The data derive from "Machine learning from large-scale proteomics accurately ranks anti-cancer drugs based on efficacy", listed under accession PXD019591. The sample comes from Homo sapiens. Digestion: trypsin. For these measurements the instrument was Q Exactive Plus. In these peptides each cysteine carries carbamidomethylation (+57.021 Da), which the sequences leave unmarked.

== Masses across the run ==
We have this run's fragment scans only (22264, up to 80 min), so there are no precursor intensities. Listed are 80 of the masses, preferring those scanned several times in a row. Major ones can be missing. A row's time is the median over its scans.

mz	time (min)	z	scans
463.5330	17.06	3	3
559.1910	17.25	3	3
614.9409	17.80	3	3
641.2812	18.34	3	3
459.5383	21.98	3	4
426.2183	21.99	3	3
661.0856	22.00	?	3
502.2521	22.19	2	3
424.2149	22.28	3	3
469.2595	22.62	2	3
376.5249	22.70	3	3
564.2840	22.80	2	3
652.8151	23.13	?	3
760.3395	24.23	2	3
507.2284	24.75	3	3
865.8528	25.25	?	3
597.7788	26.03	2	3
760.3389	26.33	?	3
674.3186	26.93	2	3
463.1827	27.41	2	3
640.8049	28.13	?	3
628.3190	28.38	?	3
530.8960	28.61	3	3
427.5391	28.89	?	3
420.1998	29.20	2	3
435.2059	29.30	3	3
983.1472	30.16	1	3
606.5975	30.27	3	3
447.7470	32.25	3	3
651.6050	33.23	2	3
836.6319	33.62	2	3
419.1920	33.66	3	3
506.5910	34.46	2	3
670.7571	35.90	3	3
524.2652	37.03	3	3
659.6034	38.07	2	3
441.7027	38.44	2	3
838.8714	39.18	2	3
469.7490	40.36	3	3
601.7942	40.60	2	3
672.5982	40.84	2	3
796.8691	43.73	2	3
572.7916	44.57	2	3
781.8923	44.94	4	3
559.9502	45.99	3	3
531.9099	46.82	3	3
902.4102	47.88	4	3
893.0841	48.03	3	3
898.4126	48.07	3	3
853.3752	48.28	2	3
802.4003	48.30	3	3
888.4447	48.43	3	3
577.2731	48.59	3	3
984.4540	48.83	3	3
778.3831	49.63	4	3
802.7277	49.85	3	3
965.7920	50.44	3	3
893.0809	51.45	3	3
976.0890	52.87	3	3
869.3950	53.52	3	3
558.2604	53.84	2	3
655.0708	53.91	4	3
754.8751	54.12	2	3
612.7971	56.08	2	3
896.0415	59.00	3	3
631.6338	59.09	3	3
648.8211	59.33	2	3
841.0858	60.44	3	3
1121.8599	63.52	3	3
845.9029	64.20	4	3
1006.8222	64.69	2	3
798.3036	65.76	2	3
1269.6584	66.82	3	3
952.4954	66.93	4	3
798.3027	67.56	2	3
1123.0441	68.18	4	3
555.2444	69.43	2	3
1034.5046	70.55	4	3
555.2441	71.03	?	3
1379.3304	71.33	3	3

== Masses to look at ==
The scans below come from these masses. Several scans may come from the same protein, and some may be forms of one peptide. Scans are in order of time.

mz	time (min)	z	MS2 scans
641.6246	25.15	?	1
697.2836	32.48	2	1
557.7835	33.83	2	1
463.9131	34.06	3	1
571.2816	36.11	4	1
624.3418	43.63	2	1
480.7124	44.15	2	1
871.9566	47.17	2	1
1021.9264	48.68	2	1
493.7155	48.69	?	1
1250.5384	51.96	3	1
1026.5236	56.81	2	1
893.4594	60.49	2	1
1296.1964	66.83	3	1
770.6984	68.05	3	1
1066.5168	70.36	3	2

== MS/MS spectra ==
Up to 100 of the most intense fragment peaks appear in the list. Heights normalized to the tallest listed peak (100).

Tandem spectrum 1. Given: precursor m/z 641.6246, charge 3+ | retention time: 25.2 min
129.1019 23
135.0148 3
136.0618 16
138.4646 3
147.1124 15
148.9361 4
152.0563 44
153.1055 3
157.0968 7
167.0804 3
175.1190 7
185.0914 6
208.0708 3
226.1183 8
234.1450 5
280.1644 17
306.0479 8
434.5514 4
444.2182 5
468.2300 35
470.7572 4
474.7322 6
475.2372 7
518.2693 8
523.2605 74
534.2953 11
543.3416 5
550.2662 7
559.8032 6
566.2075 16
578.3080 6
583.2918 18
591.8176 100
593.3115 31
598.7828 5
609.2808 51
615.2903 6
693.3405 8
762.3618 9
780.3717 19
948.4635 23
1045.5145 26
Marked peaks: 129.1019 [y1-H2O], 147.1124 [y1], 157.0968 [SP-CO internal], 167.0804 [SP-H2O internal], 185.0914 [SP internal], 226.1183 [PQ internal], 234.1450 [y2], 468.2300 [b4-H3PO4], 474.7322 [y9 2+], 475.2372 [y9 2+ 13C], 523.2605 [y10 2+], 566.2075 [b4], 609.2808 [b11-H3PO4 2+], 693.3405 [b6-H3PO4], 780.3717 [b7-H3PO4], 948.4635 [y9], 1045.5145 [y10]
Top hit: S[Phospho]RQNPQSPPQDSSVTSK
Probability correct: 90%
Source protein: Protein deacetylase HDAC6 (HDAC6, Q9UBN7)

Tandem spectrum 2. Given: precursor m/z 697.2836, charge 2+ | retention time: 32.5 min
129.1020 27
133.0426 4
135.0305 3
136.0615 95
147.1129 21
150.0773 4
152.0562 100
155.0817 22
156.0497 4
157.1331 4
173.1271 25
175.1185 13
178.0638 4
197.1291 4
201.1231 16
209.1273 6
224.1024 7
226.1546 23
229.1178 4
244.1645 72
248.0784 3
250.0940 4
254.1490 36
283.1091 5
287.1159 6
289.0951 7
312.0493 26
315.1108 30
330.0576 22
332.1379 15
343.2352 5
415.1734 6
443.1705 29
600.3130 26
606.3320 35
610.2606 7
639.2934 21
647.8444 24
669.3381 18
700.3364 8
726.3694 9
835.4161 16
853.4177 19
Marked peaks: 129.1020 [y1-H2O], 133.0426 [imm. C(cam)], 147.1129 [y1], 155.0817 [b2], 226.1546 [y2-H2O], 244.1645 [y2], 287.1159 [a3], 315.1108 [b3], 343.2352 [y3], 415.1734 [a4], 443.1705 [b4], 600.3130 [y5], 669.3381 [y6-H3PO4], 853.4177 [y8-H3PO4]
Top hit: PGCQPSS[Phospho]PCVPK
Probability correct: 90%
Could also be: PGCQPS[Phospho]SPCVPK [10%]
Localization is not certain.
Source protein: TRAF-type zinc finger domain-containing protein 1 (TRAFD1, O14545)

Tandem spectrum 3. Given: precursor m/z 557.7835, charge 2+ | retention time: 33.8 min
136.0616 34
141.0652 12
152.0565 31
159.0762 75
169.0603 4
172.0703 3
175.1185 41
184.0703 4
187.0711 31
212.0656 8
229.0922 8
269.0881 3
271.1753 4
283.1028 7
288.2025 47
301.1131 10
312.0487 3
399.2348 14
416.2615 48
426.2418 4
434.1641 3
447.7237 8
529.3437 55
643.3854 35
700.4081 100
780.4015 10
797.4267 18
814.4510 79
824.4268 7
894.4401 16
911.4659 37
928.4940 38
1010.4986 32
Marked peaks: 159.0762 [a2], 169.0603 [b2-H2O], 172.0703 [NG internal], 175.1185 [y1], 187.0711 [b2], 229.0922 [NN internal], 271.1753 [y2-NH3], 283.1028 [b3-H2O], 288.2025 [y2], 301.1131 [b3], 399.2348 [y3-NH3], 416.2615 [y3], 529.3437 [y4], 643.3854 [y5], 700.4081 [y6], 797.4267 [y7-NH3], 814.4510 [y7], 911.4659 [y8-NH3], 928.4940 [y8]
Top hit: DANNGNLQLR
Probability correct: 99%
Source protein: Lupus La protein (SSB, P05455)

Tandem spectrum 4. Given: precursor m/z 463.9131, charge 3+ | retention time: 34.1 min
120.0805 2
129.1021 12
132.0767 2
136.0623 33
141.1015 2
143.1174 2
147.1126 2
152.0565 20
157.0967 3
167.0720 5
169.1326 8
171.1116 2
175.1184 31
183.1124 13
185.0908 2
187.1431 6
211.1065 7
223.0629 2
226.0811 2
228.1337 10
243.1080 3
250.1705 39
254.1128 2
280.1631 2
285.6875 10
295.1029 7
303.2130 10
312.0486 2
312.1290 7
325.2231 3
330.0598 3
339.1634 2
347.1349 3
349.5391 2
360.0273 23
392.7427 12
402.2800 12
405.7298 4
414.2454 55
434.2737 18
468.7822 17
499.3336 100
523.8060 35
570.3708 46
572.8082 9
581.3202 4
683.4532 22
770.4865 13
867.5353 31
Marked peaks: 157.0967 [PS-CO internal], 175.1184 [y1], 185.0908 [PS internal], 211.1065 [b2-NH3], 228.1337 [b2], 243.1080 [NQ internal], 250.1705 [y4 2+], 285.6875 [y5 2+], 303.2130 [y2], 325.2231 [PVK internal], 339.1634 [b3-NH3], 402.2800 [y3], 434.2737 [y8 2+], 468.7822 [y9-H3PO4 2+], 499.3336 [y4], 570.3708 [y5], 683.4532 [y6], 770.4865 [y7], 867.5353 [y8]
Top hit: LNQS[Phospho]PSLAPVKR
Probability correct: 99%
Source protein: Activity-dependent neuroprotector homeobox protein (ADNP, Q9H2P0)

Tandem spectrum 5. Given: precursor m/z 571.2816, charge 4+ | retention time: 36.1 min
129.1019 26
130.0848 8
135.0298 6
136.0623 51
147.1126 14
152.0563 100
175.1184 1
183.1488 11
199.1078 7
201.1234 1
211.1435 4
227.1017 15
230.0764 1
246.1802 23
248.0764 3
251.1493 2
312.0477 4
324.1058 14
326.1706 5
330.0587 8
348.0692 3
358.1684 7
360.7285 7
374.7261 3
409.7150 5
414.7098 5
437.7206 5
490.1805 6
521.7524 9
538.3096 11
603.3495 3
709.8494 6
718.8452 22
Marked peaks: 129.1019 [y1-H2O], 130.0848 [y1-NH3], 147.1126 [y1], 246.1802 [y2], 324.1058 [b2], 326.1706 [PEV internal], 358.1684 [b6-H2O 2+], 374.7261 [b7-H3PO4 2+], 414.7098 [b7-H2O 2+], 490.1805 [b4-H2O], 538.3096 [b5-H3PO4], 603.3495 [y5], 718.8452 [y12 2+]
Top hit: RS[Phospho]PSKPLPEVTDEYKNDVK
Probability correct: 85%
Could also be: other [15%]
Source protein: Lupus La protein (SSB, P05455)

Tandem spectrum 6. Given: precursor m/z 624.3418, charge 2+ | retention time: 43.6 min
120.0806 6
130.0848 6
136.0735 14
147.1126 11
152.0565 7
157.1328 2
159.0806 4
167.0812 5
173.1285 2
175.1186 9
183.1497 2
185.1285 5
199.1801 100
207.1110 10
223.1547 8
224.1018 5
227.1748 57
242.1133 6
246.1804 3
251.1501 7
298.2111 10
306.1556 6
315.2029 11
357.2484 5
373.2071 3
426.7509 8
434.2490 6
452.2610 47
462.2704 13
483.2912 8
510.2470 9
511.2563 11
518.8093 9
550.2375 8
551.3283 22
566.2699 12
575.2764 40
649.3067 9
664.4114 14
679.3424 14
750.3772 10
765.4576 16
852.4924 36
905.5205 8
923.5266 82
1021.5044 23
Marked peaks: 130.0848 [y1-NH3], 147.1126 [y1], 157.1328 [LA-CO internal], 185.1285 [LA internal], 199.1801 [a2], 227.1748 [b2], 246.1804 [y2], 298.2111 [b3], 315.2029 [y3-H3PO4], 373.2071 [LAST internal], 426.7509 [y8-H3PO4 2+], 452.2610 [y4-H3PO4], 462.2704 [y9-H3PO4 2+], 511.2563 [y9 2+], 518.8093 [y10-H3PO4 2+], 550.2375 [y4], 551.3283 [y5-H3PO4], 649.3067 [y5], 664.4114 [y6-H3PO4], 765.4576 [y7-H3PO4], 852.4924 [y8-H3PO4], 923.5266 [y9-H3PO4], 1021.5044 [y9]
Top hit: LLASTLVHS[Phospho]VK
Probability correct: 99%
Source protein: Bcl-2-associated transcription factor 1 (BCLAF1, Q9NYF8)

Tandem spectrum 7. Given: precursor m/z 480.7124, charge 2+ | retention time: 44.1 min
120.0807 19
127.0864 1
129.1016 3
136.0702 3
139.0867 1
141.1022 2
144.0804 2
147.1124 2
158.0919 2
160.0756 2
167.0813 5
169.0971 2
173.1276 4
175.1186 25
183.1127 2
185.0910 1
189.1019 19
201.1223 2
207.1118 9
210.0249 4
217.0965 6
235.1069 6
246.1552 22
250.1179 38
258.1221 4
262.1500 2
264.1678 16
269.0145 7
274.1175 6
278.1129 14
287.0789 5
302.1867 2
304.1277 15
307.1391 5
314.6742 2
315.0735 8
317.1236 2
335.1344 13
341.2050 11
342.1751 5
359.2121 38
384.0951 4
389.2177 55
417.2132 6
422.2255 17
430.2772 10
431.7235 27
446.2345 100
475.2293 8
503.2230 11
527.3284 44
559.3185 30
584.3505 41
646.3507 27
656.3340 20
Marked peaks: 120.0807 [imm. F], 158.0919 [y1-NH3], 175.1186 [y1], 217.0965 [b2-H3PO4], 262.1500 [y2], 287.0789 [a2], 304.1277 [b3-H3PO4], 314.6742 [y6-H2O 2+], 315.0735 [b2], 342.1751 [y3-NH3], 384.0951 [b3-H2O], 417.2132 [b4-H3PO4], 431.7235 [prec-H3PO4 2+], 446.2345 [y4], 559.3185 [y5], 646.3507 [y6]
Top hit: S[Phospho]FSISPSR
Probability correct: 99%
Source protein: Protein SON (SON, P18583)

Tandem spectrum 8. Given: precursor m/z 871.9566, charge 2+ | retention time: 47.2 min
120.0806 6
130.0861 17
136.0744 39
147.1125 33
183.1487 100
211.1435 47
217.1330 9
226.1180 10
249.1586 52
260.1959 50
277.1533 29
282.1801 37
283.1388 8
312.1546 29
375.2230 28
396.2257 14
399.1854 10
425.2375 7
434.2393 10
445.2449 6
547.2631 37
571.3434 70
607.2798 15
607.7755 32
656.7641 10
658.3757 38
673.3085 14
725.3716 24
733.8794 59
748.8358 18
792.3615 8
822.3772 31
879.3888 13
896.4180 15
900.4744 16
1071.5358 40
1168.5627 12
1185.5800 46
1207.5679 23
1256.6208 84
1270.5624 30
Marked peaks: 130.0861 [y1-NH3], 136.0744 [imm. Y], 147.1125 [y1], 183.1487 [PI-CO internal], 211.1435 [PI internal], 249.1586 [a2], 260.1959 [y2], 277.1533 [b2], 282.1801 [PIA internal], 312.1546 [PVD internal], 375.2230 [y3], 396.2257 [PIAN internal], 399.1854 [SPVD internal], 425.2375 [PVDI internal], 445.2449 [YPIA internal], 571.3434 [y5], 658.3757 [y6], 725.3716 [y14-NH3 2+], 733.8794 [y14 2+], 900.4744 [y8], 1071.5358 [y10], 1168.5627 [y11-NH3], 1185.5800 [y11], 1256.6208 [y12]
Top hit: LYPIANGNNQSPVDIK
Probability correct: 99%
Source protein: Carbonic anhydrase 1 (CA1, P00915)

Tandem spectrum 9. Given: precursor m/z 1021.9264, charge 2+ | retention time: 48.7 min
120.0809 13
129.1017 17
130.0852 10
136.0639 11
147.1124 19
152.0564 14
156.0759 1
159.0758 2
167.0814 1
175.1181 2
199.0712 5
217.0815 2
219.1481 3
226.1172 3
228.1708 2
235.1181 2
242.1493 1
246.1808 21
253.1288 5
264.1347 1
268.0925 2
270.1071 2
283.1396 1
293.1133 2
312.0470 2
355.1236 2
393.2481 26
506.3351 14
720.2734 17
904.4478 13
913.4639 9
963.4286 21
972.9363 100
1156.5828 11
Marked peaks: 120.0809 [imm. F], 129.1017 [y1-H2O], 130.0852 [y1-NH3], 147.1124 [y1], 159.0758 [b2], 199.0712 [SE-H2O internal], 217.0815 [SE internal], 228.1708 [y2-H2O], 246.1808 [y2], 270.1071 [b3-H2O], 293.1133 [YE internal], 393.2481 [y3], 506.3351 [y4], 720.2734 [b13-H3PO4 2+], 913.4639 [y7], 972.9363 [prec-H3PO4 2+], 1156.5828 [y9]
Top hit: ASES[Phospho]SSEEKDDYEIFVK
Probability correct: 30%
Could also be: ASESSS[Phospho]EEKDDYEIFVK [30%]; ASESS[Phospho]SEEKDDYEIFVK [20%]; other [20%]
Localization is not certain.
Source protein: Protein SON (SON, P18583)

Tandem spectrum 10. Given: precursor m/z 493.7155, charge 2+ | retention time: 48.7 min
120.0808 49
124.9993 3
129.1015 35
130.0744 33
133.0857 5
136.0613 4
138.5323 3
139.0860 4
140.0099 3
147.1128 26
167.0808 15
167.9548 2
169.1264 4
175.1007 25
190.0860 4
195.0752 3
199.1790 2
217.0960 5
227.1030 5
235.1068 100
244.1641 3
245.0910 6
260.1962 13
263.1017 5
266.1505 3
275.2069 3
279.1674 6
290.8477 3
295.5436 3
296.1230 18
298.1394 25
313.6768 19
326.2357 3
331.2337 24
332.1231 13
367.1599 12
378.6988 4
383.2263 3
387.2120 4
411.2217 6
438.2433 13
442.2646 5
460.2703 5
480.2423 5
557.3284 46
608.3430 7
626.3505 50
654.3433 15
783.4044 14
Marked peaks: 120.0808 [imm. F], 129.1015 [y1-H2O], 147.1128 [y1], 227.1030 [PE internal], 235.1068 [a2], 245.0910 [b2-H2O], 260.1962 [y2], 263.1017 [b2], 279.1674 [y5 2+], 298.1394 [PEA internal], 313.6768 [y6-H3PO4 2+], 331.2337 [y3], 332.1231 [b3-H3PO4], 387.2120 [y7-H3PO4 2+], 411.2217 [PEAL internal], 442.2646 [y4-H2O], 460.2703 [y4], 557.3284 [y5], 626.3505 [y6-H3PO4]
Top hit: DFS[Phospho]PEALK
Probability correct: 99%
Source protein: Eukaryotic translation initiation factor 3 subunit H (EIF3H, O15372)

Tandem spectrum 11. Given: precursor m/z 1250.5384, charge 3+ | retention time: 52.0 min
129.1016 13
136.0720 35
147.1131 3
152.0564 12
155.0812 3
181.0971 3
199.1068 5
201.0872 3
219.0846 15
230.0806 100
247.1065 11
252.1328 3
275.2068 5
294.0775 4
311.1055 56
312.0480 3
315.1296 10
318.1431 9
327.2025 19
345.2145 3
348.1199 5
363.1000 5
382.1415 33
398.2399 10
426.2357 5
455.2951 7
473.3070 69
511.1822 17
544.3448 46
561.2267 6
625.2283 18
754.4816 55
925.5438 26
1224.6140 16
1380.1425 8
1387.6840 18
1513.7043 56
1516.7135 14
Marked peaks: 129.1016 [y1-H2O], 147.1131 [y1], 181.0971 [PT-H2O internal], 199.1068 [PT internal], 201.0872 [AE internal], 247.1065 [b2-CH4SO], 275.2068 [y2], 311.1055 [b2], 315.1296 [AEN internal], 318.1431 [b3-CH4SO], 327.2025 [VVQ internal], 348.1199 [M[Oxidation]AE internal], 382.1415 [b3], 398.2399 [APTK internal], 426.2357 [PTAGV internal], 455.2951 [y4-H2O], 473.3070 [y4], 511.1822 [b4], 544.3448 [y5], 561.2267 [b5-CH4SO], 625.2283 [b5], 754.4816 [y7], 925.5438 [y9], 1224.6140 [y12-H3PO4], 1387.6840 [y13-H3PO4], 1516.7135 [y14-H3PO4]
Top hit: YM[Oxidation]AENPTAGVVQEEEEDNLEYDS[Phospho]DGNPIAPTKK
Probability correct: 90%
Source protein: ATP-dependent RNA helicase DDX42 (DDX42, Q86XP3)

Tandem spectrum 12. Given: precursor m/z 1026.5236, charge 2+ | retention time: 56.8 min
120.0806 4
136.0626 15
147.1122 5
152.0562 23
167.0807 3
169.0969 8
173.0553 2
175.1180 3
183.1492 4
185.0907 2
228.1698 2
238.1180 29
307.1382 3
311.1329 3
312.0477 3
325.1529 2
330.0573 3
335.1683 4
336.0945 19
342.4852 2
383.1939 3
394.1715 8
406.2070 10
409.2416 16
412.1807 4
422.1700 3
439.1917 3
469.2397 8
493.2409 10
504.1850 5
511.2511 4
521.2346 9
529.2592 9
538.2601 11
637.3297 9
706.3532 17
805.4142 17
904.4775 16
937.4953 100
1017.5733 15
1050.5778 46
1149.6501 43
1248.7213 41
Marked peaks: 147.1122 [y1], 167.0807 [PS-H2O internal], 169.0969 [b2], 185.0907 [PS internal], 228.1698 [y2-H2O], 238.1180 [b3-H3PO4], 335.1683 [b4-H3PO4], 336.0945 [b3], 406.2070 [b5-H3PO4], 409.2416 [y3], 469.2397 [PASNV internal], 493.2409 [b6-H3PO4], 504.1850 [b5], 529.2592 [PSGSTV internal], 706.3532 [b8-H3PO4], 805.4142 [b9-H3PO4], 904.4775 [b10-H3PO4], 937.4953 [y9], 1017.5733 [b11-H3PO4], 1050.5778 [y10], 1149.6501 [y11], 1248.7213 [y12]
Top hit: PAS[Phospho]PASNVVVLPSGSTVYVK
Probability correct: 99%
Source protein: BRCA2-interacting transcriptional repressor EMSY (EMSY, Q7Z589)

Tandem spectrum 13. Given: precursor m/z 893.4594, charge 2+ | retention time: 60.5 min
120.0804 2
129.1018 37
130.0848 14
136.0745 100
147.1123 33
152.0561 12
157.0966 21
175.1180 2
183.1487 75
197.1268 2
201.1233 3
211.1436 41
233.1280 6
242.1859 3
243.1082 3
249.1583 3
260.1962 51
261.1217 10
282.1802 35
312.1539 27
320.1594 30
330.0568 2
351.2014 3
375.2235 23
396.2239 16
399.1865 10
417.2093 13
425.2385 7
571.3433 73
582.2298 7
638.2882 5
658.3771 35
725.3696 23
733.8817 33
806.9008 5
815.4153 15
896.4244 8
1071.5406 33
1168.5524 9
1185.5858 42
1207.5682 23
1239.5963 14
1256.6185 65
Relative to scan 8, this peptide measures about 43.01 Da heavier. Shared peaks include that scan's y2, y3, y5, y6, y10, y11, y12 and y14 2+. Moved by the same mass: that scan's b2 to 320.1594.
Marked peaks: 129.1018 [a1], 130.0848 [y1-NH3], 136.0745 [imm. Y], 147.1123 [y1], 157.0966 [b1], 183.1487 [PI-CO internal], 197.1268 [PV internal], 211.1436 [PI internal], 233.1280 [YP-CO internal], 242.1859 [y2-H2O], 243.1082 [NQ internal], 260.1962 [y2], 261.1217 [YP internal], 282.1802 [PIA internal], 312.1539 [PVD internal], 320.1594 [b2], 375.2235 [y3], 396.2239 [PIAN internal], 399.1865 [SPVD internal], 417.2093 [b3], 425.2385 [PVDI internal], 571.3433 [y5], 658.3771 [y6], 725.3696 [y14-NH3 2+], 733.8817 [y14 2+], 806.9008 [y15-NH3 2+], 815.4153 [y15 2+], 1071.5406 [y10], 1168.5524 [y11-NH3], 1185.5858 [y11], 1239.5963 [y12-NH3], 1256.6185 [y12]
Top hit: [Carbamyl]-LYPIANGNNQSPVDIK
Probability correct: 85%
Could also be: other [15%]
Source protein: Carbonic anhydrase 1 (CA1, P00915)

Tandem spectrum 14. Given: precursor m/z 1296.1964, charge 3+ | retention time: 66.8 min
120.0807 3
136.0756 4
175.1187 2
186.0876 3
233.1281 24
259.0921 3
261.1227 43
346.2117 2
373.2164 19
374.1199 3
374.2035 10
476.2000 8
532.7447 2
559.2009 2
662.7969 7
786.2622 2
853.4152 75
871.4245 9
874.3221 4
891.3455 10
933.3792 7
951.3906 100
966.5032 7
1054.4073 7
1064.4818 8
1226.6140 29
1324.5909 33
Marked peaks: 120.0807 [imm. F], 136.0756 [imm. Y], 175.1187 [y1], 186.0876 [b2], 233.1281 [PY-CO internal], 259.0921 [EE internal], 261.1227 [PY internal], 373.2164 [y3], 374.1199 [DEE internal], 476.2000 [y8 2+], 532.7447 [y9 2+], 662.7969 [y11 2+], 853.4152 [y8-H3PO4], 874.3221 [b8-NH3], 891.3455 [b8], 933.3792 [y8-H2O], 951.3906 [y8], 966.5032 [y9-H3PO4], 1054.4073 [b9], 1064.4818 [y9], 1226.6140 [y11-H3PO4], 1324.5909 [y11]
Top hit: ANFDEENAYFEDEEEDSSNVDLPYIPAENS[Phospho]PTR
Probability correct: 90%
Source protein: ATP-dependent RNA helicase DDX42 (DDX42, Q86XP3)

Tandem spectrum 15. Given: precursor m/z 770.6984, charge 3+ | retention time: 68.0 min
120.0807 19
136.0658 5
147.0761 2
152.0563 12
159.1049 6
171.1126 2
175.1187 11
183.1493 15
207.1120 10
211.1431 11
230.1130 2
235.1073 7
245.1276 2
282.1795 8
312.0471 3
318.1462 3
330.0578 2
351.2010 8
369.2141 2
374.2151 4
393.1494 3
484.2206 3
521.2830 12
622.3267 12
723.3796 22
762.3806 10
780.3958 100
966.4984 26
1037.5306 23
Marked peaks: 120.0807 [imm. F], 175.1187 [y1], 183.1493 [PL-CO internal], 207.1120 [a2], 211.1431 [PL internal], 230.1130 [TQ internal], 235.1073 [b2], 245.1276 [FP internal], 282.1795 [PLA internal], 318.1462 [b3-H2O], 369.2141 [PLAS internal], 374.2151 [y3], 521.2830 [y4], 622.3267 [y5], 723.3796 [y6], 762.3806 [y7-H2O], 780.3958 [y7], 966.4984 [y9], 1037.5306 [y10]
Top hit: SFTQSS[Phospho]PTFPLASVGTTFAQR
Probability correct: 55%
Could also be: SFTQS[Phospho]SPTFPLASVGTTFAQR [15%]; SFTQSSPT[Phospho]FPLASVGTTFAQR [10%]; SFT[Phospho]QSSPTFPLASVGTTFAQR [10%]
Localization is not certain.
Source protein: RNA-binding protein 20 (RBM20, Q5T481)

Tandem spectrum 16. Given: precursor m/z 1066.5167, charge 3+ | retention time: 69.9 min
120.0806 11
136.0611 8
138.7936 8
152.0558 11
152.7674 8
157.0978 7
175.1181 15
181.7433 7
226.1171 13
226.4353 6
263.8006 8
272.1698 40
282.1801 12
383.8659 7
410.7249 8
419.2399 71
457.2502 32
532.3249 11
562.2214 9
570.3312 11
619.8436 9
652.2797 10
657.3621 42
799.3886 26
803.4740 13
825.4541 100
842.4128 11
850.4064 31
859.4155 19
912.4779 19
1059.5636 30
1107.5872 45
Marked peaks: 120.0806 [imm. F], 157.0978 [VG internal], 175.1181 [y1], 226.1171 [QP internal], 272.1698 [y2], 282.1801 [b3-H2O], 457.2502 [y4], 570.3312 [y5], 657.3621 [y6], 825.4541 [y8], 850.4064 [y17-H2O 2+], 859.4155 [y17 2+], 912.4779 [y9], 1059.5636 [y10]
Top hit: ISVMQS[Phospho]PLVGVTSTPGTGQSMFSPASIGQPR
Probability correct: 55%
Could also be: ISVMQSPLVGVTSTPGTGQS[Phospho]MFSPASIGQPR [10%]; IS[Phospho]VMQSPLVGVTSTPGTGQSMFSPASIGQPR [10%]; ISVMQSPLVGVTST[Phospho]PGTGQSMFSPASIGQPR [5%]; other [20%]
Localization is not certain.
Source protein: Nucleoporin NUP35 (NUP35, Q8NFH5), if the peptide is right

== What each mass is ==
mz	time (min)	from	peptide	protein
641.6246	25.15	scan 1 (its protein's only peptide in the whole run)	S[Phospho]RQNPQSPPQDSSVTSK	HDAC6 (rests on one peptide)
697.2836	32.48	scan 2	PGCQPSS[Phospho]PCVPK (site uncertain)	TRAFD1
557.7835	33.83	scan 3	DANNGNLQLR	SSB
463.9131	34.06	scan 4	LNQS[Phospho]PSLAPVKR	ADNP
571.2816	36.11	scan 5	RS[Phospho]PSKPLPEVTDEYKNDVK	SSB
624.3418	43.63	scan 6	LLASTLVHS[Phospho]VK	BCLAF1
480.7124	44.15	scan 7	S[Phospho]FSISPSR	SON
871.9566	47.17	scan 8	LYPIANGNNQSPVDIK	CA1
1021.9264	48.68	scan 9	ASES[Phospho]SSEEKDDYEIFVK (site uncertain)	SON
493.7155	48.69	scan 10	DFS[Phospho]PEALK	EIF3H
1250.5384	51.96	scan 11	YM[Oxidation]AENPTAGVVQEEEEDNLEYDS[Phospho]DGNPIAPTKK	DDX42
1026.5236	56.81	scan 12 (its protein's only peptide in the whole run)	PAS[Phospho]PASNVVVLPSGSTVYVK	EMSY (rests on one peptide)
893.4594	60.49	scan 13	[Carbamyl]-LYPIANGNNQSPVDIK	CA1
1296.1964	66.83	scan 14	ANFDEENAYFEDEEEDSSNVDLPYIPAENS[Phospho]PTR	DDX42
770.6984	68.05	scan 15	SFTQSS[Phospho]PTFPLASVGTTFAQR (site uncertain)	RBM20
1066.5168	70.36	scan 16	ISVMQS[Phospho]PLVGVTSTPGTGQSMFSPASIGQPR (uncertain)	NUP35, if the peptide is right

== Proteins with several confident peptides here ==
- Scans 3 and 5: 2 peptides of Lupus La protein (SSB, P05455). These scans cover residues 91-109 and 288-297 of its 408 residues.
- Scans 7 and 9: 2 peptides of Protein SON (SON, P18583). These scans cover residues 1779-1795 and 1948-1955 of its 2426 residues.
- Scans 11 and 14: 2 peptides of ATP-dependent RNA helicase DDX42 (DDX42, Q86XP3). These scans cover residues 67-99 and 163-195 of its 938 residues.